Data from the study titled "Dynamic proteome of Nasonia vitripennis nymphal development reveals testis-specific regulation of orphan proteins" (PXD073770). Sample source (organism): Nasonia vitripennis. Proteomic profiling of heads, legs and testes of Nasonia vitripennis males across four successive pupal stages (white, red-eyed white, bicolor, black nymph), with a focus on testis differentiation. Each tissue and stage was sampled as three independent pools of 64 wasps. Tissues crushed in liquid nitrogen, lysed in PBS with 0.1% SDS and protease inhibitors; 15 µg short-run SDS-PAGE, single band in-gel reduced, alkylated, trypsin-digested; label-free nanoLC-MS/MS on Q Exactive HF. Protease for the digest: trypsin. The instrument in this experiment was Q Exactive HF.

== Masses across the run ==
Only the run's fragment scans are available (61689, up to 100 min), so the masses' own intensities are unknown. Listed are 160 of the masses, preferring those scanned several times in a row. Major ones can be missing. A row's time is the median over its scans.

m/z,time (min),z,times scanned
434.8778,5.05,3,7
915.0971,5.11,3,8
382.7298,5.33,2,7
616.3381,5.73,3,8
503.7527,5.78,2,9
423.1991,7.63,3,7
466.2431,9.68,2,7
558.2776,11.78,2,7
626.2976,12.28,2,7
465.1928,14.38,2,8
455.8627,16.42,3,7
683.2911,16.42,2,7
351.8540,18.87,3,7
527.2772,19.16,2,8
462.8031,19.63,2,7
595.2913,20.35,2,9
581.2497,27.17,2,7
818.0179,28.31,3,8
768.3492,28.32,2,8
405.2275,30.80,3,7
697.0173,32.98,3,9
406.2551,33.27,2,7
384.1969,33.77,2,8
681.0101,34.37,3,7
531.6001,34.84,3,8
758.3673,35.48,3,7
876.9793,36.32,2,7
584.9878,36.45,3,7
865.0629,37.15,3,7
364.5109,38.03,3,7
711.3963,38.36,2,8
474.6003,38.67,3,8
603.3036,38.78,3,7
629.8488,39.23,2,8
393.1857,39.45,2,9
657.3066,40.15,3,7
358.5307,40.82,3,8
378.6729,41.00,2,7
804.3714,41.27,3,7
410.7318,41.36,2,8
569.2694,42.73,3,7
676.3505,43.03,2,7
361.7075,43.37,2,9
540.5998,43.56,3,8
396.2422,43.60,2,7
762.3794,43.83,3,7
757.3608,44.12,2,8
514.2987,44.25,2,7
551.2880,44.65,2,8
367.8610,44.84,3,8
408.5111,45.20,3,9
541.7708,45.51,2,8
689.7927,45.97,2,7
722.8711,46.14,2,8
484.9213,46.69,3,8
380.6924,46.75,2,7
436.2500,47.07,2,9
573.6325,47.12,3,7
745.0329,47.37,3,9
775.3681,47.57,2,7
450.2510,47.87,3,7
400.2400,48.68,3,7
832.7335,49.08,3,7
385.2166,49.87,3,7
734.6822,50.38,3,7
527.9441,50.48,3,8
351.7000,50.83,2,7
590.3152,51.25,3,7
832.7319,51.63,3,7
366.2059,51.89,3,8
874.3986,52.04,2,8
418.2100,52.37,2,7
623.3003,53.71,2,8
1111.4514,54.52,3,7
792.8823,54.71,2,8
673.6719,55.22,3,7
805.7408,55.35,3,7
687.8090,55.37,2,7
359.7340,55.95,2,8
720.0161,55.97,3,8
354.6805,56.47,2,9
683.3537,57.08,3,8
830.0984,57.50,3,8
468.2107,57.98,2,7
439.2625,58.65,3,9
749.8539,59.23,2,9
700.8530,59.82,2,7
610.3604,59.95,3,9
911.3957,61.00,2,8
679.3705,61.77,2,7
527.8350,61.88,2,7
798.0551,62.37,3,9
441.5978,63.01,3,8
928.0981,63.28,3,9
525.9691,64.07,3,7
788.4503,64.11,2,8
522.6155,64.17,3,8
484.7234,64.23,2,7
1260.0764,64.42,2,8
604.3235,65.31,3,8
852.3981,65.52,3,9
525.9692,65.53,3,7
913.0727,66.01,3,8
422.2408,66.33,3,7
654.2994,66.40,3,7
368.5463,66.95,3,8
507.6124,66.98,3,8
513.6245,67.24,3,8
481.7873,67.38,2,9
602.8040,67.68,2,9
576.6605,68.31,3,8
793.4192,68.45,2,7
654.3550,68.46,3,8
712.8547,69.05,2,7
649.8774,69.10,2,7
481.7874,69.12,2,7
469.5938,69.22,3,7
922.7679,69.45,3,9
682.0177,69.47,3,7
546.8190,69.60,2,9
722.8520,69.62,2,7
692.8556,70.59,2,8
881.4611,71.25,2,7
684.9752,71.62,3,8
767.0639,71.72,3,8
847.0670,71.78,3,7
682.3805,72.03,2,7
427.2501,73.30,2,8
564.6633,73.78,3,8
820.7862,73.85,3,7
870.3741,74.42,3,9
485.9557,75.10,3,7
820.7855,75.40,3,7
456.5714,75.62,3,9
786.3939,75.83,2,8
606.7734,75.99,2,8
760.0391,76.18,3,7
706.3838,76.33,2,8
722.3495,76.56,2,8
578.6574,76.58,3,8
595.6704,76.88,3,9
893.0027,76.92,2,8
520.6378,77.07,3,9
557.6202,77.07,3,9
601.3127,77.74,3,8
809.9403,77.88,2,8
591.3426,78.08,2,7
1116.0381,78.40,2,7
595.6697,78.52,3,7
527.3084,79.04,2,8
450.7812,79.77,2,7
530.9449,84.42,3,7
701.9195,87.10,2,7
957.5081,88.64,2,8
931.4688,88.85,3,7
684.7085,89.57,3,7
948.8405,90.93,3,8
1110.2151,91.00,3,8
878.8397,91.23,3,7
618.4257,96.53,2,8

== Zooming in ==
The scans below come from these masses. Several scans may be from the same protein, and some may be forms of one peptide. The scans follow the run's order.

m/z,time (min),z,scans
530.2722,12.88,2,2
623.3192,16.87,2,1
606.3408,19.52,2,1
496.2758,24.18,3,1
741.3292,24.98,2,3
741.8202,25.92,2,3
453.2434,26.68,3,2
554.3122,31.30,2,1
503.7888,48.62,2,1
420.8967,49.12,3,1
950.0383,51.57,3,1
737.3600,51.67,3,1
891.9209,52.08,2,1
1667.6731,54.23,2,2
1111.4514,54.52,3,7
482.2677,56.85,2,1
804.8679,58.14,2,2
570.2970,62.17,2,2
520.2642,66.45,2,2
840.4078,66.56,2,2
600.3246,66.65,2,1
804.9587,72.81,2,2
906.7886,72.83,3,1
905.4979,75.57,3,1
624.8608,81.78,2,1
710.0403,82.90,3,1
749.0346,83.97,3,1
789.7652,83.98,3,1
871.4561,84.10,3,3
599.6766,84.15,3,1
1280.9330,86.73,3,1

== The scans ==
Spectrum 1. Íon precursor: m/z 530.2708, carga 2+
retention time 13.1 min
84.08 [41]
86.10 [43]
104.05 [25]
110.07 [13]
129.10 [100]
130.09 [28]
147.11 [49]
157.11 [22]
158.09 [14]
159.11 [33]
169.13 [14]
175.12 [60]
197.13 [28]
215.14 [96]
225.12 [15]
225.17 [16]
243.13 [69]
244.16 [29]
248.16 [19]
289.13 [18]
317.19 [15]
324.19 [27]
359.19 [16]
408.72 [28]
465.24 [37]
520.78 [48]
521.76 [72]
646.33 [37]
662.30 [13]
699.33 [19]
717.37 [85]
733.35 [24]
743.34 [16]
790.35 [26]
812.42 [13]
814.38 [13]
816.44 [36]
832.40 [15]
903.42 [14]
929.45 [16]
Best candidate: RLPSC[Carbamidomethyl]EAAR, 0.99
Labelled peaks: 86.10 [immonium L/I]; 157.11 [y1-H2O]; 158.09 [y1-NH3]; 175.12 [y1]; 317.19 [y3]; 521.76 [parent-NH3^2]; 743.34 [b6]; 790.35 [y7]; 814.38 [b7]; 903.42 [y8]

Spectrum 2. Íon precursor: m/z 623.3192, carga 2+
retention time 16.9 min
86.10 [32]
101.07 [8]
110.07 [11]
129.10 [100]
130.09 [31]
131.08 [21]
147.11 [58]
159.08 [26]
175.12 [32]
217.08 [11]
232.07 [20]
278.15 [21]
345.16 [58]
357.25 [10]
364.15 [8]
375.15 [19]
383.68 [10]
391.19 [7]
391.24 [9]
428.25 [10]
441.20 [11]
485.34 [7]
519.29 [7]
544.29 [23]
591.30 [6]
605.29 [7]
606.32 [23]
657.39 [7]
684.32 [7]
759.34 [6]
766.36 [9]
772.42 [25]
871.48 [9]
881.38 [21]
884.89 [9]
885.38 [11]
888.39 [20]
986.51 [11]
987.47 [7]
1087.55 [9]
Best candidate: SATDVDGDKPIK, 0.99
Labelled peaks: 86.10 [immonium L/I]; 129.10 [y1-H2O]; 130.09 [y1-NH3]; 131.08 [a2]; 147.11 [y1]; 159.08 [b2]; 357.25 [y3]; 375.15 [b4]; 485.34 [y4]; 544.29 [y10^2]; 657.39 [y6]; 772.42 [y7]; 871.48 [y8]; 986.51 [y9]; 1087.55 [y10]

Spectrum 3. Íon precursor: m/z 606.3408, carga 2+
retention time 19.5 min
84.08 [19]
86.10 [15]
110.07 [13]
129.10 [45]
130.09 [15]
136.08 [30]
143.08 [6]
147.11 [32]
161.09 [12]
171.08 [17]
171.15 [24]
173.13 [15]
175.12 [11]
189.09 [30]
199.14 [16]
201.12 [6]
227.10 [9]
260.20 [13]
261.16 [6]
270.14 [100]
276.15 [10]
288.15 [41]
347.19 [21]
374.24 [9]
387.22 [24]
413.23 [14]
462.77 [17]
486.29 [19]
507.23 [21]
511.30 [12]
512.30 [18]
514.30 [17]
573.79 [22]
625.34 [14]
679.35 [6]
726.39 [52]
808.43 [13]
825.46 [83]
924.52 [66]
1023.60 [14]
Best candidate: STVVVTNHNLK, 0.99
Labelled peaks: 84.08 [immonium K-NH3]; 86.10 [immonium L/I]; 110.07 [immonium H]; 129.10 [y1-H2O]; 130.09 [y1-NH3]; 147.11 [y1]; 161.09 [a2]; 171.08 [b2-H2O]; 171.15 [internal-VV-CO]; 173.13 [internal-TV-CO]; 189.09 [b2]; 199.14 [internal-VV]; 201.12 [internal-TV]; 260.20 [y2]; 270.14 [b3-H2O]; 288.15 [b3]; 374.24 [y3]; 387.22 [b4]; 413.23 [y7^2]; 486.29 [b5]; 511.30 [y4]; 512.30 [y9^2]; 625.34 [y5]; 726.39 [y6]; 808.43 [y7-NH3]; 825.46 [y7]; 924.52 [y8]; 1023.60 [y9]

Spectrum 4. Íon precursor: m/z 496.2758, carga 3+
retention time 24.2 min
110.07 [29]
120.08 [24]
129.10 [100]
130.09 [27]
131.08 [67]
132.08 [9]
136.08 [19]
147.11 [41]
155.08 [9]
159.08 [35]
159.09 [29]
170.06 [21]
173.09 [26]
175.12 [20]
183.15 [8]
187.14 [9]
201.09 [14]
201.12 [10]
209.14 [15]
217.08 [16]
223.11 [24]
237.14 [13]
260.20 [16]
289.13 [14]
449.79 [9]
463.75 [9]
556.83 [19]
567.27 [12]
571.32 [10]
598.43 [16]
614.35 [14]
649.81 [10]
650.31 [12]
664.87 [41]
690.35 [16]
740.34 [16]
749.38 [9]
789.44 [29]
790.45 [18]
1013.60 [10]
Compared with scan 2, the neutral mass is about 241.18 Da heavier. Shared peaks include that scan's b2 and y1. Shifted by that mass, divided by the ion's charge: that scan's y3 to 598.43 (y5 here), y7 to 1013.60 (y9 here), y10^2 to 664.87 (y12^2 here).
Best candidate: SATDVDGDKPIKLK, 0.99
Labelled peaks: 129.10 [y1-H2O]; 130.09 [y1-NH3]; 131.08 [a2]; 147.11 [y1]; 159.08 [b2]; 260.20 [y2]; 449.79 [y8^2]; 556.83 [y10^2]; 598.43 [y5]; 614.35 [y11^2]; 664.87 [y12^2]; 1013.60 [y9]

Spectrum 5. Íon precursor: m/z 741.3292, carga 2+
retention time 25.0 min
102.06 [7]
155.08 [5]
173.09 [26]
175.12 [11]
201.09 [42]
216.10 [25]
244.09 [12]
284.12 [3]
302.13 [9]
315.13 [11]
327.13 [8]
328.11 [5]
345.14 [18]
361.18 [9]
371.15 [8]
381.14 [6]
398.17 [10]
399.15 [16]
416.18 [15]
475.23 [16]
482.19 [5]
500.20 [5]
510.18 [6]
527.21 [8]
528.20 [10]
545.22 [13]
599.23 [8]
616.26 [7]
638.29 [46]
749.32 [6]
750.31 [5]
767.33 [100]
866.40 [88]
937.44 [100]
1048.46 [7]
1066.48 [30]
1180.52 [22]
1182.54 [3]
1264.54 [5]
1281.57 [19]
Best candidate: AETNEAVEYNGER, 0.99
Labelled peaks: 102.06 [immonium E]; 173.09 [a2]; 175.12 [y1]; 201.09 [b2]; 216.10 [internal-TN]; 244.09 [internal-NE]; 284.12 [b3-H2O]; 302.13 [b3]; 315.13 [internal-NEA]; 327.13 [internal-ETN-H2O]; 345.14 [internal-ETN]; 361.18 [y3]; 398.17 [b4-H2O]; 399.15 [b4-NH3]; 416.18 [b4]; 475.23 [y4]; 527.21 [b5-H2O]; 528.20 [b5-NH3]; 545.22 [b5]; 599.23 [b6-NH3]; 616.26 [b6]; 638.29 [y5]; 749.32 [y6-H2O]; 750.31 [y6-NH3]; 767.33 [y6]; 866.40 [y7]; 937.44 [y8]; 1048.46 [y9-H2O]; 1066.48 [y9]; 1180.52 [y10]; 1264.54 [y11-NH3]; 1281.57 [y11]

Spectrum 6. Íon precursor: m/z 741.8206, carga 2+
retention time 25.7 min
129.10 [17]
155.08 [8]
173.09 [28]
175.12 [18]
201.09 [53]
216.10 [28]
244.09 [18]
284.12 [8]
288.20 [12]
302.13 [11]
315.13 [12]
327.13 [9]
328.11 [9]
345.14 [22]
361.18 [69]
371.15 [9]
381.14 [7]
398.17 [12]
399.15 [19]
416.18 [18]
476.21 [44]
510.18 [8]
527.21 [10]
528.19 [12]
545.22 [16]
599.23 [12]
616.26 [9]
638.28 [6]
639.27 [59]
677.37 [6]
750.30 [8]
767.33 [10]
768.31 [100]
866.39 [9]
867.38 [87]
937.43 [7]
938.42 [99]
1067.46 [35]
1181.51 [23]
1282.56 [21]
Relative to scan 5, this peptide measures about 0.98 Da heavier. The peaks in common include that scan's b2, b3, b4, b5, b6, y1 and y3. Shifted by that mass: scan 5's y4 to 476.21, y5 to 639.27, y6 to 768.31, y7 to 867.38, y8 to 938.42.
Best candidate: AETNEAVEYN[Deamidated]GER, 0.99
Labelled peaks: 173.09 [a2]; 175.12 [y1]; 201.09 [b2]; 216.10 [internal-TN]; 244.09 [internal-NE]; 284.12 [b3-H2O]; 302.13 [b3]; 315.13 [internal-NEA]; 327.13 [internal-ETN-H2O]; 345.14 [internal-ETN]; 361.18 [y3]; 398.17 [b4-H2O]; 399.15 [b4-NH3]; 416.18 [b4]; 476.21 [y4]; 527.21 [b5-H2O]; 528.19 [b5-NH3]; 545.22 [b5]; 599.23 [b6-NH3]; 616.26 [b6]; 639.27 [y5]; 750.30 [y6-H2O]; 768.31 [y6]; 867.38 [y7]; 938.42 [y8]; 1067.46 [y9]; 1181.51 [y10]; 1282.56 [y11]

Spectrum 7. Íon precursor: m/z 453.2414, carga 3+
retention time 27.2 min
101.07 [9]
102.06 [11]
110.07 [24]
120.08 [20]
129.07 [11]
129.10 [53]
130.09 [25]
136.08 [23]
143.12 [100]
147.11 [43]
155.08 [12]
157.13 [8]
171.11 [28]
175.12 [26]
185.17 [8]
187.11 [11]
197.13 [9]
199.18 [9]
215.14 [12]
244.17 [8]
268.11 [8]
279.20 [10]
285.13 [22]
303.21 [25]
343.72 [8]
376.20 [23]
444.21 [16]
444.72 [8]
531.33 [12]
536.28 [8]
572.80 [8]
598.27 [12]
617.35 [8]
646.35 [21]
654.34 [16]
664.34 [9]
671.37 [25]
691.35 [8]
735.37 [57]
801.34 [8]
Best candidate: FHGAANLDLDKR via the M+1 peak, 0.99
Labelled peaks: 110.07 [immonium H]; 120.08 [immonium F]; 175.12 [y1]; 285.13 [b2]; 303.21 [y2]; 531.33 [y4]; 598.27 [b6]; 646.35 [y5]

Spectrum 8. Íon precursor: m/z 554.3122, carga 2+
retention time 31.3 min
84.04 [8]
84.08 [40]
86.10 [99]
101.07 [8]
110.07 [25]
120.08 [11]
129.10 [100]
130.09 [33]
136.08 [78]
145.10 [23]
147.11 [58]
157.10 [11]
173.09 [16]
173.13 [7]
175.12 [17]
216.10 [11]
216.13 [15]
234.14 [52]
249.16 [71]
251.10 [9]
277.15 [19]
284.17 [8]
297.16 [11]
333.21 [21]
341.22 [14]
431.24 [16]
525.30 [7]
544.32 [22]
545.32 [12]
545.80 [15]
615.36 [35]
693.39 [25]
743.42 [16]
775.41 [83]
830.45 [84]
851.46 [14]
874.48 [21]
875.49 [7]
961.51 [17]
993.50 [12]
Best candidate: RLVFSGDVSK, 0.90
Labelled peaks: 84.08 [immonium K-NH3]; 86.10 [immonium L/I]; 120.08 [immonium F]; 129.10 [y1-H2O]; 130.09 [y1-NH3]; 147.11 [y1]; 216.13 [y2-H2O]; 234.14 [y2]; 333.21 [y3]; 545.80 [parent-NH3^2]; 775.41 [b7]; 874.48 [b8]; 961.51 [b9]
Probably co-isolated: IYSQAINAAR/2 at m/z 553.80, with 175.12 [y1]; 277.15 [b2]; 431.24 [y4]; 544.32 [y5]; 615.36 [y6]; 743.42 [y7]; 830.45 [y8]

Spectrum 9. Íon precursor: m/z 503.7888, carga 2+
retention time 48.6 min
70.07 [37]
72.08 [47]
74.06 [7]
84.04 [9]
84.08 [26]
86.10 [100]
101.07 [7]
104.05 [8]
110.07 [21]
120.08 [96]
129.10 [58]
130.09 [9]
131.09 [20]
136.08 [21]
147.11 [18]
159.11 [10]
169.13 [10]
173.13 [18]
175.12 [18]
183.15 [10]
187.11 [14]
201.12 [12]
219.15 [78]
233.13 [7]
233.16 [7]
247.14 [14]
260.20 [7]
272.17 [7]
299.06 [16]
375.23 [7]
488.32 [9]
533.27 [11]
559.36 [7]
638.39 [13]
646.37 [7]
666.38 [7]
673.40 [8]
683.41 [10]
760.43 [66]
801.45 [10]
Best candidate: FVSNALLSR, 0.99
Labelled peaks: 72.08 [immonium V]; 86.10 [immonium L/I]; 120.08 [immonium F]; 159.11 [internal-VS-CO]; 173.13 [internal-LS-CO]; 175.12 [y1]; 187.11 [internal-VS]; 201.12 [internal-LS]; 219.15 [a2]; 247.14 [b2]; 375.23 [y3]; 488.32 [y4]; 559.36 [y5]; 673.40 [y6]; 760.43 [y7]

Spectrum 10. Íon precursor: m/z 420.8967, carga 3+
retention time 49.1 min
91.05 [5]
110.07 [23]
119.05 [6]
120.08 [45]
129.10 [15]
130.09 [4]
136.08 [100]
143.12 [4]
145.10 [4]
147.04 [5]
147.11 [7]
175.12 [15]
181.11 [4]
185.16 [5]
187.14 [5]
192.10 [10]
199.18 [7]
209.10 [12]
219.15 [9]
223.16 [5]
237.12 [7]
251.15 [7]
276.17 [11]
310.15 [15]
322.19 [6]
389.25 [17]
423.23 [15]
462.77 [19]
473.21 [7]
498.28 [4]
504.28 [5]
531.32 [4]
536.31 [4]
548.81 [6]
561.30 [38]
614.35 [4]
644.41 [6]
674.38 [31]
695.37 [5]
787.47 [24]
Best candidate: YTAHLLGDLTR via the M+1 peak, 0.99
Labelled peaks: 110.07 [immonium H]; 136.08 [immonium Y]; 175.12 [y1]; 181.11 [internal-AH-CO]; 209.10 [internal-AH]; 223.16 [internal-HL-CO]; 237.12 [a2]; 251.15 [internal-HL]; 276.17 [y2]; 310.15 [internal-TAH]; 322.19 [internal-AHL]; 389.25 [y3]; 423.23 [internal-TAHL]; 462.77 [y8^2]; 473.21 [b4]; 498.28 [y9^2]; 504.28 [y4]; 548.81 [y10^2]; 561.30 [y5]; 674.38 [y6]; 787.47 [y7]

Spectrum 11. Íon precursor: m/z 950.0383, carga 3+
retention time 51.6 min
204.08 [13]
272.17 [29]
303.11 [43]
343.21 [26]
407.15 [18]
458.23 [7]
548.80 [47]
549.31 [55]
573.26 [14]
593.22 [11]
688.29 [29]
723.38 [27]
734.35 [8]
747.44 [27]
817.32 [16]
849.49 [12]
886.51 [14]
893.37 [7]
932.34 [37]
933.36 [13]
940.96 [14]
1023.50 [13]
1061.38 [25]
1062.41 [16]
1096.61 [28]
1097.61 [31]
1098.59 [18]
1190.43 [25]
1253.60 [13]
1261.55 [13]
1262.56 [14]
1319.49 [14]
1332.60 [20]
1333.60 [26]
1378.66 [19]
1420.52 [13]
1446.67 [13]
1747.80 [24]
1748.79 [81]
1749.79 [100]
Best candidate: FIDSDGAYGEGADETEEEDEDDDAPR via the M+1 peak, 0.90
Labelled peaks: 272.17 [y2]; 343.21 [y3]; 458.23 [y4]; 573.26 [y5]; 688.29 [y6]; 817.32 [y7]; 1062.41 [y19-H2O^2]; 1190.43 [y10]; 1319.49 [y11]; 1420.52 [y12]

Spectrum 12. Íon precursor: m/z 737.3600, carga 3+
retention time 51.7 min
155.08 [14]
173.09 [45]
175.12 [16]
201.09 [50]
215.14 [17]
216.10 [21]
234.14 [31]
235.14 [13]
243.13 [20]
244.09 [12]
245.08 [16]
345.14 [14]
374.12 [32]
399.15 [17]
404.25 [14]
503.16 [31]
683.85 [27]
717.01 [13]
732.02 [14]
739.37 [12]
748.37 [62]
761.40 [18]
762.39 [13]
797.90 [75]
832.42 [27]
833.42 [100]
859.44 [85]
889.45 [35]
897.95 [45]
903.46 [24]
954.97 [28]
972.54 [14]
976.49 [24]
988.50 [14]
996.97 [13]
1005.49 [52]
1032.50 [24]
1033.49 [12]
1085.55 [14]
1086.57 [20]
Best candidate: AETNEAVEYNGERTLEGLSK, 0.90
Labelled peaks: 173.09 [a2]; 201.09 [b2]; 215.14 [internal-TL]; 216.10 [internal-TN]; 234.14 [y2]; 243.13 [internal-LE]; 244.09 [internal-NE]; 345.14 [internal-ETN]; 399.15 [b4-NH3]; 404.25 [y4]; 683.85 [y12^2]; 739.37 [y13-H2O^2]; 748.37 [y13^2]; 797.90 [y14^2]; 833.42 [y15^2]; 897.95 [y16^2]; 954.97 [y17^2]; 996.97 [y18-NH3^2]; 1005.49 [y18^2]

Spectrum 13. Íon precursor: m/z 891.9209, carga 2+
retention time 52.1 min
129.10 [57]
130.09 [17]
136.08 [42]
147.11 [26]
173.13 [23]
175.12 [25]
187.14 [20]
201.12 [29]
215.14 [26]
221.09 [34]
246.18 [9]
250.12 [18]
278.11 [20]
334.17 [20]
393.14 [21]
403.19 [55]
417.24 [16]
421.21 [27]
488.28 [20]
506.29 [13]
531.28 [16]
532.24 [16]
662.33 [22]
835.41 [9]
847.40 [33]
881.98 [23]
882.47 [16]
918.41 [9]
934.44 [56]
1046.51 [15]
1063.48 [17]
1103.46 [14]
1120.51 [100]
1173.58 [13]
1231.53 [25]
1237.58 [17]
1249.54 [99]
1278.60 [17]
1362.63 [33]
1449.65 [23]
Best candidate: YGLSIEGESGQMNGNVK, 0.99
Labelled peaks: 129.10 [y1-H2O]; 130.09 [y1-NH3]; 136.08 [immonium Y]; 147.11 [y1]; 173.13 [internal-LS-CO]; 201.12 [internal-LS]; 221.09 [b2]; 246.18 [y2]; 334.17 [b3]; 403.19 [b4-H2O]; 417.24 [y4]; 421.21 [b4]; 531.28 [y5]; 532.24 [y10^2]; 662.33 [y6]; 847.40 [y8]; 918.41 [b9-H2O]; 934.44 [y9]; 1063.48 [y10]; 1103.46 [y11-NH3]; 1120.51 [y11]; 1231.53 [y12-H2O]; 1249.54 [y12]; 1362.63 [y13]; 1449.65 [y14]

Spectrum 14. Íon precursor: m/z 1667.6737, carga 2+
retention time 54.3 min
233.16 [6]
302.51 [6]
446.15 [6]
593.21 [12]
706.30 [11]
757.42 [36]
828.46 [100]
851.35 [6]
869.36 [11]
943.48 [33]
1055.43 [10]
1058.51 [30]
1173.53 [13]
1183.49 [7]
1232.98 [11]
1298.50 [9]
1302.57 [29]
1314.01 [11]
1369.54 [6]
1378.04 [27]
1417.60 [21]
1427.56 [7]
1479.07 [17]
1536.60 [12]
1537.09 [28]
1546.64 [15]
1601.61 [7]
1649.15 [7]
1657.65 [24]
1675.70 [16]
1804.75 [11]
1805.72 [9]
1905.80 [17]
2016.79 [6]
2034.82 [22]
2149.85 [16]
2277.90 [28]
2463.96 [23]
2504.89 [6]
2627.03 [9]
Best candidate: FIDSDGAYGEGADETEEEDEDDDAPRKDEL via the M+2 peak, 0.99
Labelled peaks: 233.16 [a2]; 706.30 [b7]; 757.42 [y6]; 828.46 [y7]; 851.35 [b8-H2O]; 869.36 [b8]; 943.48 [y8]; 1055.43 [b10]; 1058.51 [y9]; 1173.53 [y10]; 1183.49 [b12]; 1298.50 [b13]; 1302.57 [y11]; 1314.01 [y23^2]; 1369.54 [y25-NH3^2]; 1378.04 [y25^2]; 1417.60 [y12]; 1427.56 [b14]; 1479.07 [b27^2]; 1536.60 [b28^2]; 1537.09 [b28^2 M+1]; 1546.64 [y13]; 1657.65 [b16]; 1675.70 [y14]; 1804.75 [y15]; 1905.80 [y16]; 2016.79 [y17-H2O]; 2034.82 [y17]; 2149.85 [y18]; 2277.90 [y20]; 2463.96 [y22]; 2504.89 [b23]; 2627.03 [y23]

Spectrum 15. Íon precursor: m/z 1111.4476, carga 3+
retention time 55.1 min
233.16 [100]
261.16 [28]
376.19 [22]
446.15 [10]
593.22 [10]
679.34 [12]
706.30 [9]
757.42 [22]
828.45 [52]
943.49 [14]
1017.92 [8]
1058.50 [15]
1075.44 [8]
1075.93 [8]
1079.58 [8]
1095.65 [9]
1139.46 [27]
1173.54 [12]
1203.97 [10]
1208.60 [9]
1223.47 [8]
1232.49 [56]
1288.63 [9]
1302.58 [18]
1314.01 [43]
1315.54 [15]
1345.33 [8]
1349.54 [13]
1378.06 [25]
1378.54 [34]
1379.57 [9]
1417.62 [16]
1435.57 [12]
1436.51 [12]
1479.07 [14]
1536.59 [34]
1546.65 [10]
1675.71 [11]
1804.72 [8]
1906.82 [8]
Best candidate: FIDSDGAYGEGADETEEEDEDDDAPRKDEL, 0.99
Labelled peaks: 233.16 [a2]; 261.16 [b2]; 376.19 [b3]; 706.30 [b7]; 757.42 [y6]; 828.45 [y7]; 943.49 [y8]; 1017.92 [y17^2]; 1058.50 [y9]; 1075.44 [y18^2]; 1139.46 [y20^2]; 1173.54 [y10]; 1203.97 [y21^2]; 1223.47 [y22-H2O^2]; 1232.49 [y22^2]; 1302.58 [y11]; 1314.01 [y23^2]; 1349.54 [y24^2]; 1378.06 [y25^2]; 1417.62 [y12]; 1435.57 [y26^2]; 1479.07 [b27^2]; 1536.59 [b28^2]; 1546.65 [y13]; 1675.71 [y14]; 1804.72 [y15]

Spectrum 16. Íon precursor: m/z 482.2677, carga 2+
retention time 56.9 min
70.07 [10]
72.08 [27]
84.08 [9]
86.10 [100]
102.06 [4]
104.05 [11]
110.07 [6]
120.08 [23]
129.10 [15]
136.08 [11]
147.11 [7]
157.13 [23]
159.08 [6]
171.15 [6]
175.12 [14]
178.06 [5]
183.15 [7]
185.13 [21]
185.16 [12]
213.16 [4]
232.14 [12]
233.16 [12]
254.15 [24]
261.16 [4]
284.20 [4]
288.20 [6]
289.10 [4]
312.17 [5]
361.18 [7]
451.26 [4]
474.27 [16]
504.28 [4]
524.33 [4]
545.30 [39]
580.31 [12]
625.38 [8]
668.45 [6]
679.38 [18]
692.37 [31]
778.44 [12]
Best candidate: GTLFAIEGR, 0.99
Labelled peaks: 86.10 [immonium L/I]; 102.06 [immonium E]; 120.08 [immonium F]; 157.13 [internal-AI-CO]; 159.08 [b2]; 175.12 [y1]; 185.13 [internal-AI]; 232.14 [y2]; 233.16 [internal-LF-CO]; 254.15 [b3-H2O]; 261.16 [internal-LF]; 361.18 [y3]; 474.27 [y4]; 545.30 [y5]; 692.37 [y6]

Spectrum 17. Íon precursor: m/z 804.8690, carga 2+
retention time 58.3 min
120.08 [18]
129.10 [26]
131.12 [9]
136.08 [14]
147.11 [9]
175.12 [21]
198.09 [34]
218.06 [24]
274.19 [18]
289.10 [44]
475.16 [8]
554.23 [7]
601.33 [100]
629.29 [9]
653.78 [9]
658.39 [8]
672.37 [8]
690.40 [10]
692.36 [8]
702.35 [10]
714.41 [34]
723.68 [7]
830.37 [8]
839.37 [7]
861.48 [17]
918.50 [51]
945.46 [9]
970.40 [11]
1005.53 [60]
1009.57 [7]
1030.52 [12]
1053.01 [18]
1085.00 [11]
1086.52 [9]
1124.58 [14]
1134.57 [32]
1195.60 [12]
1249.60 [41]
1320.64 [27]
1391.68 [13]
Best candidate: GC[Carbamidomethyl]AADESGFLPTEVR, 0.99
Labelled peaks: 120.08 [immonium F]; 175.12 [y1]; 218.06 [b2]; 274.19 [y2]; 289.10 [b3]; 475.16 [b5]; 601.33 [y5]; 714.41 [y6]; 861.48 [y7]; 918.50 [y8]; 1005.53 [y9]; 1134.57 [y10]; 1249.60 [y11]; 1320.64 [y12]; 1391.68 [y13]

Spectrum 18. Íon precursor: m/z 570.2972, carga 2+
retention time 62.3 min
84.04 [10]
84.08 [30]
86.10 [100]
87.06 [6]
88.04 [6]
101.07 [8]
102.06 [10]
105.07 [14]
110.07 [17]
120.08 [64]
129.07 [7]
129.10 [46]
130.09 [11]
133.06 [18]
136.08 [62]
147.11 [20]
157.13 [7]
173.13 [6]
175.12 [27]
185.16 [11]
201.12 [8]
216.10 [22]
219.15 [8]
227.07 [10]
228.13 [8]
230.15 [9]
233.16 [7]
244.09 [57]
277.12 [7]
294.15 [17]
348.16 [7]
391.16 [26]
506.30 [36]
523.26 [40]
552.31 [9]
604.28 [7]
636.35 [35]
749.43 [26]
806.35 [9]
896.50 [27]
Best candidate: DQFLIGQYR, 0.99
Labelled peaks: 84.04 [immonium Q-NH3]; 86.10 [immonium L/I]; 88.04 [a1]; 101.07 [immonium Q]; 120.08 [immonium F]; 136.08 [immonium Y]; 175.12 [y1]; 216.10 [a2]; 227.07 [b2-NH3]; 244.09 [b2]; 391.16 [b3]; 523.26 [y4]; 636.35 [y5]; 749.43 [y6]; 896.50 [y7]

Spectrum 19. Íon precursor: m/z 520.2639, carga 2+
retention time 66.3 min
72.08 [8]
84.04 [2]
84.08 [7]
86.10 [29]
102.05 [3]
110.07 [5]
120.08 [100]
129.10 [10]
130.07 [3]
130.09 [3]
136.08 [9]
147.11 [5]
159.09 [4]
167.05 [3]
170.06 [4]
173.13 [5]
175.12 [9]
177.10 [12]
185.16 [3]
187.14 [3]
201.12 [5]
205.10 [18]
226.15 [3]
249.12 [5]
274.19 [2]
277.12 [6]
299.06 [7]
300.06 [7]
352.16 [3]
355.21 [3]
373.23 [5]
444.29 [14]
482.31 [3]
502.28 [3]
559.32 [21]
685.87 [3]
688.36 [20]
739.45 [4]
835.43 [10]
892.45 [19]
Best candidate: FGFEDGLVR, 0.99
Labelled peaks: 72.08 [immonium V]; 84.04 [immonium E-H2O]; 86.10 [immonium L/I]; 102.05 [immonium E]; 120.08 [immonium F]; 175.12 [y1]; 177.10 [a2]; 205.10 [b2]; 249.12 [internal-FE-CO]; 274.19 [y2]; 277.12 [internal-FE]; 352.16 [b3]; 444.29 [y4]; 559.32 [y5]; 688.36 [y6]; 835.43 [y7]; 892.45 [y8]

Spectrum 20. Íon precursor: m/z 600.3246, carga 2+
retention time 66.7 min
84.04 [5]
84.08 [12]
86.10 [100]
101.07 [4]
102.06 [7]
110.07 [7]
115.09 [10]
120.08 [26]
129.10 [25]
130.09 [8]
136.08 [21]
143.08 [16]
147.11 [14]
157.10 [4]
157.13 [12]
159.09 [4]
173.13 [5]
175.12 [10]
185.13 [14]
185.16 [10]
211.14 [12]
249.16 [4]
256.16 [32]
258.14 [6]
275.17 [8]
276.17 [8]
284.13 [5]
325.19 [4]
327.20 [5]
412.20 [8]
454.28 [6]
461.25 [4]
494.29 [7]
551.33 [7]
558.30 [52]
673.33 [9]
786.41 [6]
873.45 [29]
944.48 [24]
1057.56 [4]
Best candidate: AALASLDPWQK, 0.99
Labelled peaks: 84.04 [immonium Q-NH3]; 84.08 [immonium K-NH3]; 86.10 [immonium L/I]; 101.07 [immonium Q]; 115.09 [a2]; 129.10 [y1-H2O]; 130.09 [y1-NH3]; 143.08 [b2]; 147.11 [y1]; 157.13 [internal-AL-CO]; 159.09 [immonium W]; 185.13 [internal-AL]; 256.16 [b3]; 258.14 [y2-NH3]; 275.17 [y2]; 327.20 [b4]; 412.20 [internal-PWQ]; 461.25 [y3]; 558.30 [y4]; 673.33 [y5]; 786.41 [y6]; 873.45 [y7]; 944.48 [y8]; 1057.56 [y9]

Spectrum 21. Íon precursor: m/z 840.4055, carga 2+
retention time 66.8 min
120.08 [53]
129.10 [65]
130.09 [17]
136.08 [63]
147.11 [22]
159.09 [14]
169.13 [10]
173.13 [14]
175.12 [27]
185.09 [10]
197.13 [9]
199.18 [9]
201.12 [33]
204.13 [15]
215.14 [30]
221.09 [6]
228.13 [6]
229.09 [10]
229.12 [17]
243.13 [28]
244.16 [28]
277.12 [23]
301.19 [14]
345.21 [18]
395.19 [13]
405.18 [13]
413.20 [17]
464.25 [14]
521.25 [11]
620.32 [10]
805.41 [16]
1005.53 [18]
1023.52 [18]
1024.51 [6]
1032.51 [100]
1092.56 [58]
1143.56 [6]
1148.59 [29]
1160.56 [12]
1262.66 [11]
Best candidate: MDNGGISSIDMTITPK, 0.90
Labelled peaks: 129.10 [y1-H2O]; 130.09 [y1-NH3]; 147.11 [y1]; 228.13 [internal-GGI]; 229.09 [internal-NGG]; 244.16 [y2]; 345.21 [y3]; 805.41 [y7]; 1005.53 [y9]; 1092.56 [y10]; 1262.66 [y12]

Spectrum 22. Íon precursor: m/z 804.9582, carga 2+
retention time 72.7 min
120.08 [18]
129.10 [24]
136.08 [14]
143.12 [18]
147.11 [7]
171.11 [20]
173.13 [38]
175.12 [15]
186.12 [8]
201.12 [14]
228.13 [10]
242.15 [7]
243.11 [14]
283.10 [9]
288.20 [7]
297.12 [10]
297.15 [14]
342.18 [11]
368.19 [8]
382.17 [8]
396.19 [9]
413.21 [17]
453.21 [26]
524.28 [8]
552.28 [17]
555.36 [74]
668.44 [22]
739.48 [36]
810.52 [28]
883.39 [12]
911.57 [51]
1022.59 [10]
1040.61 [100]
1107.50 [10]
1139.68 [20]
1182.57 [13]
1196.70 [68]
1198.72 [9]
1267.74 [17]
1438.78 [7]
Best candidate: AVGNAGVETAALPGLLR, 0.99
Labelled peaks: 143.12 [a2]; 171.11 [b2]; 175.12 [y1]; 228.13 [b3]; 243.11 [internal-GNA]; 288.20 [y2]; 342.18 [b4]; 396.19 [b5-NH3]; 413.21 [b5]; 453.21 [b6-NH3]; 552.28 [b7-NH3]; 555.36 [y5]; 668.44 [y6]; 739.48 [y7]; 810.52 [y8]; 911.57 [y9]; 1022.59 [y10-H2O]; 1040.61 [y10]; 1139.68 [y11]; 1196.70 [y12]; 1267.74 [y13]

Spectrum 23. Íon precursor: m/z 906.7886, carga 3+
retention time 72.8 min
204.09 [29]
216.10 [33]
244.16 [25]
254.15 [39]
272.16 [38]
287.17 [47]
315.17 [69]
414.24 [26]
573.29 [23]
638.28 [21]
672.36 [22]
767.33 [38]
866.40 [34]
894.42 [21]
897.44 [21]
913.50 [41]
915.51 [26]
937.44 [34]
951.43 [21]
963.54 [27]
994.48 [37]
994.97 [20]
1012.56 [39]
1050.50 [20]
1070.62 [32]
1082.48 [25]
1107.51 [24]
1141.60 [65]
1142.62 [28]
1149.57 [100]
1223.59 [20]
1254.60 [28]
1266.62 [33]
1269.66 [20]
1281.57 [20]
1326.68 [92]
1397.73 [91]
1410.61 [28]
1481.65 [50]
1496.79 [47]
Best candidate: IASFPTITLYKAETNEAVEYNGER via the M+2 peak, 0.90
Labelled peaks: 244.16 [a3]; 254.15 [b3-H2O]; 272.16 [b3]; 638.28 [y5]; 767.33 [y6]; 866.40 [y7]; 937.44 [y8]; 1149.57 [y20^2]; 1266.62 [y22^2]; 1281.57 [y11]; 1410.61 [y12]; 1481.65 [y13]

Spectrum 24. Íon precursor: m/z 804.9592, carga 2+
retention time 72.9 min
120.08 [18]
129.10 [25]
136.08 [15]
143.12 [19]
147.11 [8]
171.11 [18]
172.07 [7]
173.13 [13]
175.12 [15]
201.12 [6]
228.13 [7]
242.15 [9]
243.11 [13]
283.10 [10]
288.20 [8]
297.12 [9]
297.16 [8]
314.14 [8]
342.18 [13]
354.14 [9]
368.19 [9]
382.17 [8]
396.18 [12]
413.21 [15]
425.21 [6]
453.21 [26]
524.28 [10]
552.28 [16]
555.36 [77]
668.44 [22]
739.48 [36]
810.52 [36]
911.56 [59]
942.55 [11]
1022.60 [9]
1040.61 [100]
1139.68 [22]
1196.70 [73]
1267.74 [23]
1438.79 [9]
Same precursor as scan 22 and at about the same time. The peaks in common include scan 22's y6, y7, y8, y9, y10, y11, y12 and y13.
Best candidate: AVGNAGVETAALPGLLR, 0.99
Labelled peaks: 143.12 [a2]; 171.11 [b2]; 172.07 [internal-GN]; 175.12 [y1]; 228.13 [b3]; 243.11 [internal-GNA]; 288.20 [y2]; 342.18 [b4]; 396.18 [b5-NH3]; 413.21 [b5]; 453.21 [b6-NH3]; 552.28 [b7-NH3]; 555.36 [y5]; 668.44 [y6]; 739.48 [y7]; 810.52 [y8]; 911.56 [y9]; 1022.60 [y10-H2O]; 1040.61 [y10]; 1139.68 [y11]; 1196.70 [y12]; 1267.74 [y13]; 1438.79 [y15]

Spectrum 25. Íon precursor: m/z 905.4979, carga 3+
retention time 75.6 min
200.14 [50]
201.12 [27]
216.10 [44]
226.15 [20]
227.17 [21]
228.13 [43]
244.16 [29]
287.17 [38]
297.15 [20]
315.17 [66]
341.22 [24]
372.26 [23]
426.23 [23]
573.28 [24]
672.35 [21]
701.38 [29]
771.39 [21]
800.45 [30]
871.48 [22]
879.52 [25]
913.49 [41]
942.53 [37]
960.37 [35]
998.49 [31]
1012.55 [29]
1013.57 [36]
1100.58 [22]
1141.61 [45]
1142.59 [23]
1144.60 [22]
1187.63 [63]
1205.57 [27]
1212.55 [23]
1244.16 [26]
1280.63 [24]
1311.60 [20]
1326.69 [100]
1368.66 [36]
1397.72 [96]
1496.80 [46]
Best candidate: NLLSSSSPTRIEIQSLLADRELGSK, 0.60 or something unlisted, 0.40
Labelled peaks: 200.14 [a2]; 228.13 [b2]; 341.22 [b3]; 1013.57 [y18^2]; 1100.58 [y20^2]; 1187.63 [y22^2]; 1244.16 [y23^2]
Probably co-isolated: SAGVVAGQEVAAVVAEEPK/2 at m/z 905.98, with 216.10 [b3]; 244.16 [y2]; 315.17 [b4]; 573.28 [y5]; 672.35 [y6]; 913.49 [y9]; 1141.61 [y11]; 1326.69 [y13]; 1397.72 [y14]; 1496.80 [y15]

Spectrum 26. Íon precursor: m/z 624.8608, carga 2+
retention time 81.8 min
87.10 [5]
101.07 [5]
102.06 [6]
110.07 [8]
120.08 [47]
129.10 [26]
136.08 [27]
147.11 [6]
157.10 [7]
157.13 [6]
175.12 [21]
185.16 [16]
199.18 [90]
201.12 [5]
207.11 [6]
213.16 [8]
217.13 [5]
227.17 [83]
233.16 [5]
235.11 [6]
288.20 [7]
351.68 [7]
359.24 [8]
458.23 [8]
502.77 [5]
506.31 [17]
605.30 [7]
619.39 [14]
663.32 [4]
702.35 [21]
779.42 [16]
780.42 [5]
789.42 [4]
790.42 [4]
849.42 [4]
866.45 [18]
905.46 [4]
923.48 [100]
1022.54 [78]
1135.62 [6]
Best candidate: LLVGSC[Carbamidomethyl]LFALR, 0.99
Labelled peaks: 120.08 [immonium F]; 129.10 [internal-VG-CO]; 157.10 [internal-VG]; 175.12 [y1]; 185.16 [internal-LV-CO]; 199.18 [a2]; 213.16 [internal-LV]; 227.17 [b2]; 288.20 [y2]; 359.24 [y3]; 502.77 [y9-H2O^2]; 506.31 [y4]; 619.39 [y5]; 779.42 [y6]; 866.45 [y7]; 905.46 [y8-H2O]; 923.48 [y8]; 1022.54 [y9]; 1135.62 [y10]
Probably co-isolated: FIKEYLEVFPFGPER/3 at m/z 624.33, with 458.23 [y4]; 605.30 [y5]; 702.35 [y6]; 849.42 [y7]

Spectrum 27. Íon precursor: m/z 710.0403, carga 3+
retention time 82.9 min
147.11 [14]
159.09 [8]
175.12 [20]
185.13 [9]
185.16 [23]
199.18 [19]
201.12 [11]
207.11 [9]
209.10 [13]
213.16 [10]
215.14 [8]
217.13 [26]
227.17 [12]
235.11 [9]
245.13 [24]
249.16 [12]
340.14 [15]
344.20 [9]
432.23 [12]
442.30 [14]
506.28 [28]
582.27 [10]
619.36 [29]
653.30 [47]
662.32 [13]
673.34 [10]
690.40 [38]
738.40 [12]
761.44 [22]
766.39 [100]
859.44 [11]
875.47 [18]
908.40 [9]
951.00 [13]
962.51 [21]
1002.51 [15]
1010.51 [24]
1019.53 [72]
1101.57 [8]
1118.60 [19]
Best candidate: AHMLEALPFVGSNAALSLMR, 0.99
Labelled peaks: 175.12 [y1]; 185.13 [internal-AL]; 201.12 [internal-LS]; 209.10 [b2]; 245.13 [y4-NH3^2]; 340.14 [b3]; 344.20 [internal-PFV]; 432.23 [b8^2]; 506.28 [y4]; 582.27 [b5]; 619.36 [y5]; 653.30 [b6]; 673.34 [y13-NH3^2]; 690.40 [y6]; 738.40 [y14^2]; 761.44 [y7]; 766.39 [b7]; 875.47 [y8]; 962.51 [y9]; 1002.51 [y10-NH3]; 1010.51 [b9]; 1019.53 [y10]; 1101.57 [y11-NH3]; 1118.60 [y11]

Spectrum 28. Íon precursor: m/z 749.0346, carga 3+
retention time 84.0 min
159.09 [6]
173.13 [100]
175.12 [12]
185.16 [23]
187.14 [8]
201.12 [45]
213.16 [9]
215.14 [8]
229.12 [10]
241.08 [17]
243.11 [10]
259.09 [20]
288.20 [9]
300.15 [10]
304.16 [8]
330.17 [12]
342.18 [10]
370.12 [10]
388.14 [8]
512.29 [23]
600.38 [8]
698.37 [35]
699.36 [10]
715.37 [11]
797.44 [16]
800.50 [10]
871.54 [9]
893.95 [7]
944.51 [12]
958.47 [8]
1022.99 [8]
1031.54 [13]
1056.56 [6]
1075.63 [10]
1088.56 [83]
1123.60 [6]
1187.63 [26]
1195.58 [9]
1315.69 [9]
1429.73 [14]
Best candidate: SLEEEEVNQVGSFVWSHLR, 0.99
Labelled peaks: 159.09 [immonium W]; 173.13 [a2]; 175.12 [y1]; 201.12 [b2]; 229.12 [internal-EV]; 241.08 [internal-EE-H2O]; 243.11 [internal-NQ]; 259.09 [internal-EE]; 288.20 [y2]; 330.17 [b3]; 342.18 [internal-VNQ]; 370.12 [internal-EEE-H2O]; 388.14 [internal-EEE]; 512.29 [y4]; 698.37 [y5]; 715.37 [y12^2]; 797.44 [y6]; 893.95 [y15^2]; 944.51 [y7]; 958.47 [y16^2]; 1022.99 [y17^2]; 1031.54 [y8]; 1088.56 [y9]; 1187.63 [y10]; 1315.69 [y11]; 1429.73 [y12]

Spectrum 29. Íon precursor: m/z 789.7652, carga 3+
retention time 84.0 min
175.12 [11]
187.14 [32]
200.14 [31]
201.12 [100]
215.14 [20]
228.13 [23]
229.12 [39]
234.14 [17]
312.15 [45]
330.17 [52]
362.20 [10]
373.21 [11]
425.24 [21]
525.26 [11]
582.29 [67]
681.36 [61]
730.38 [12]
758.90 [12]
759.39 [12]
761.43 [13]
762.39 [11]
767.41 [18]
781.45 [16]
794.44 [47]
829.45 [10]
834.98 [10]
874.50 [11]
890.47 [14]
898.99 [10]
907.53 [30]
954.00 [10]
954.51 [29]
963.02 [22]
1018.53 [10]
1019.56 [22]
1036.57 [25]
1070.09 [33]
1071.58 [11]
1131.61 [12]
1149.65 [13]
Best candidate: DITIQEFKDKLELLVGYQSK, 0.99
Labelled peaks: 187.14 [internal-IT-CO]; 201.12 [a2]; 215.14 [internal-IT]; 229.12 [b2]; 234.14 [y2]; 312.15 [b3-H2O]; 330.17 [b3]; 362.20 [y3]; 425.24 [b4-H2O]; 525.26 [y4]; 582.29 [y5]; 681.36 [y6]; 794.44 [y7]; 890.47 [y15-NH3^2]; 898.99 [y15^2]; 907.53 [y8]; 954.51 [y16-NH3^2]; 963.02 [y16^2]; 1019.56 [y17^2]; 1036.57 [y9]; 1070.09 [y18^2]; 1149.65 [y10]

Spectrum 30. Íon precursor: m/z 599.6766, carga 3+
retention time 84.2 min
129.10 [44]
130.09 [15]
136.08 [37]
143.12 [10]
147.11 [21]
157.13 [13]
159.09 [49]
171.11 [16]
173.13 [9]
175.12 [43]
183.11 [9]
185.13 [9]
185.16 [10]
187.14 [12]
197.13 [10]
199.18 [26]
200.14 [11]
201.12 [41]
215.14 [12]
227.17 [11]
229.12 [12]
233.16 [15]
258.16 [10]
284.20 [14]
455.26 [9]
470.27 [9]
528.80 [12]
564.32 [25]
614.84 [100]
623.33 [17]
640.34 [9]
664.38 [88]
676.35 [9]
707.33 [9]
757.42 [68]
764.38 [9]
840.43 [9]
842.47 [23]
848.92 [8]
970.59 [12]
Best candidate: LGLWVTAFGLVPRPDR, 0.99
Labelled peaks: 143.12 [a2]; 159.09 [immonium W]; 171.11 [b2]; 173.13 [internal-VT-CO]; 175.12 [y1]; 183.11 [internal-VT-H2O]; 197.13 [internal-VP]; 201.12 [internal-VT]; 284.20 [b3]; 455.26 [y8^2]; 470.27 [b4]; 528.80 [y9^2]; 564.32 [y10^2]; 614.84 [y11^2]; 623.33 [y5-NH3]; 664.38 [y12^2]; 757.42 [y13^2]; 842.47 [y15^2]

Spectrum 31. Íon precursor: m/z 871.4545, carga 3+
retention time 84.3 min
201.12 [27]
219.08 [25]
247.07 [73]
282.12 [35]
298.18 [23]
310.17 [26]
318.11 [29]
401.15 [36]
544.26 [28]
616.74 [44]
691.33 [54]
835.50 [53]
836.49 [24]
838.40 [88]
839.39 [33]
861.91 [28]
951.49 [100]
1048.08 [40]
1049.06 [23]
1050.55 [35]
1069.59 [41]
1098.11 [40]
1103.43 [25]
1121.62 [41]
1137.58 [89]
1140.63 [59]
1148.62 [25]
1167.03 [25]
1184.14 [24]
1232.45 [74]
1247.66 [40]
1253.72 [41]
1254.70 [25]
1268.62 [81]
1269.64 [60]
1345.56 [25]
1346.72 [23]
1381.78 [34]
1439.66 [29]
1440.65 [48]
Best candidate: MDATVNELEDIKIASFPTITLYK, 0.90
Labelled peaks: 219.08 [a2]; 247.07 [b2]; 310.17 [y2]; 318.11 [b3]; 401.15 [b4-H2O]; 835.50 [y7]; 1048.08 [y18^2]; 1069.59 [y9]; 1140.63 [y10]; 1253.72 [y11]

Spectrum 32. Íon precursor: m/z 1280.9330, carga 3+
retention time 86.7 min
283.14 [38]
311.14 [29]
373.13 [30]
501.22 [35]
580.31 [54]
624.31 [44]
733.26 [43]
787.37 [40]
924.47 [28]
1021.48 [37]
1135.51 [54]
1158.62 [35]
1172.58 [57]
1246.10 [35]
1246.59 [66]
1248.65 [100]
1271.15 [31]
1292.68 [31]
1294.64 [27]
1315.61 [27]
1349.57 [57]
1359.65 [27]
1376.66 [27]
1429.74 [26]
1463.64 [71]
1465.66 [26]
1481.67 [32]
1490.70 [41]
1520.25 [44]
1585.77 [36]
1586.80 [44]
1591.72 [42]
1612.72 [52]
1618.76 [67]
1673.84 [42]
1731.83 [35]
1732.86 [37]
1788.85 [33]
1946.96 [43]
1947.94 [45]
Best candidate: YFEC[Carbamidomethyl]PDKYGGFVKPASIVLGDFPEEDFDLNEEL via the M+1 peak, 0.60 or something unlisted, 0.40
Labelled peaks: 283.14 [a2]; 311.14 [b2]; 373.13 [internal-NEE]; 787.37 [b13-H2O^2]; 1021.48 [b18-NH3^2]; 1172.58 [b21^2]; 1246.10 [b22^2]; 1246.59 [b22^2 M+1]; 1294.64 [b23^2]; 1349.57 [y11]; 1463.64 [b12]; 1591.72 [b13]

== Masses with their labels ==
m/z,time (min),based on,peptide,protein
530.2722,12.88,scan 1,RLPSC[Carbamidomethyl]EAAR,Apolipophorins (A0A7M7T6M4)
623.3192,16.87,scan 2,SATDVDGDKPIK,Apolipophorins (A0A7M7T6M4)
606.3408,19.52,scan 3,STVVVTNHNLK,Apolipophorins (A0A7M7T6M4)
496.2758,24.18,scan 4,SATDVDGDKPIKLK,Apolipophorins (A0A7M7T6M4)
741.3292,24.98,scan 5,AETNEAVEYNGER,Protein disulfide-isomerase (A0A7M7G6G1)
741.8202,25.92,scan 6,AETNEAVEYN[Deamidated]GER,Protein disulfide-isomerase (A0A7M7G6G1)
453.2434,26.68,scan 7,FHGAANLDLDKR via the M+1 peak,Apolipophorins (A0A7M7T6M4)
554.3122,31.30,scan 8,RLVFSGDVSK,Apolipophorins (A0A7M7T6M4)
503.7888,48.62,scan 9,FVSNALLSR,Apolipophorins (A0A7M7T6M4)
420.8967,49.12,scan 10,YTAHLLGDLTR via the M+1 peak,Apolipophorins (A0A7M7T6M4)
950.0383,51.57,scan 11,FIDSDGAYGEGADETEEEDEDDDAPR via the M+1 peak,Protein disulfide-isomerase (A0A7M7G6G1)
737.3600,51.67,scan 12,AETNEAVEYNGERTLEGLSK,Protein disulfide-isomerase (A0A7M7G6G1)
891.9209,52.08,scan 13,YGLSIEGESGQMNGNVK,Apolipophorins (A0A7M7T6M4)
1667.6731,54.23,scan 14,FIDSDGAYGEGADETEEEDEDDDAPRKDEL via the M+2 peak,Protein disulfide-isomerase (A0A7M7G6G1)
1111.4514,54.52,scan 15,FIDSDGAYGEGADETEEEDEDDDAPRKDEL,Protein disulfide-isomerase (A0A7M7G6G1)
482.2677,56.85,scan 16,GTLFAIEGR,Apolipophorins (A0A7M7T6M4)
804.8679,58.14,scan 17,GC[Carbamidomethyl]AADESGFLPTEVR,Apolipophorins (A0A7M7T6M4)
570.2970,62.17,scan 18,DQFLIGQYR,Apolipophorins (A0A7M7T6M4)
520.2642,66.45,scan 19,FGFEDGLVR,Apolipophorins (A0A7M7T6M4)
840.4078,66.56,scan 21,MDNGGISSIDMTITPK,Apolipophorins (A0A7M7T6M4)
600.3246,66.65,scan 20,AALASLDPWQK,Apolipophorins (A0A7M7T6M4)
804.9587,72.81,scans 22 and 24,AVGNAGVETAALPGLLR,Apolipophorins (A0A7M7T6M4)
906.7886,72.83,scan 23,IASFPTITLYKAETNEAVEYNGER via the M+2 peak,Protein disulfide-isomerase (A0A7M7G6G1)
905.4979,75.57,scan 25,NLLSSSSPTRIEIQSLLADRELGSK (uncertain),"Apolipophorins (A0A7M7T6M4), if the peptide is right"
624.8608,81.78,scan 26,LLVGSC[Carbamidomethyl]LFALR,Apolipophorins (A0A7M7T6M4)
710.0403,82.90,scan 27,AHMLEALPFVGSNAALSLMR,Apolipophorins (A0A7M7T6M4)
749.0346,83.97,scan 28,SLEEEEVNQVGSFVWSHLR,Apolipophorins (A0A7M7T6M4)
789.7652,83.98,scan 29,DITIQEFKDKLELLVGYQSK,CAP-Gly domain-containing protein (A0A7M7GDJ0)
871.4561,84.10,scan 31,MDATVNELEDIKIASFPTITLYK,Protein disulfide-isomerase (A0A7M7G6G1)
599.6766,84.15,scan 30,LGLWVTAFGLVPRPDR,Apolipophorins (A0A7M7T6M4)
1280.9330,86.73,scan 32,YFEC[Carbamidomethyl]PDKYGGFVKPASIVLGDFPEEDFDLNEEL via the M+1 peak (uncertain),"CAP-Gly domain-containing protein (A0A7M7GDJ0), if the peptide is right"

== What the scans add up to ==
- Scans 1, 2, 3, 4, 7, 8, 9, 10, 13, 16, 17, 18, 19, 20, 21, 22, 24, 26, 27, 28 and 30: 20 peptides of Apolipophorins (A0A7M7T6M4). These scans cover residues 134-142, 400-419, 432-447, 531-562, 571-588, 619-637, 817-827, 1380-1388, 1437-1447, 1568-1576, 1601-1611, 1800-1811, 1813-1823, 2334-2343, 2372-2401 and 2407-2423 of its 4318 residues. Scan 25 may belong here too.
- Scans 5, 6, 11, 12, 14, 15, 23 and 31: 6 peptides of Protein disulfide-isomerase (100121753, A0A7M7G6G1). These scans cover residues 424-496 of its 496 residues.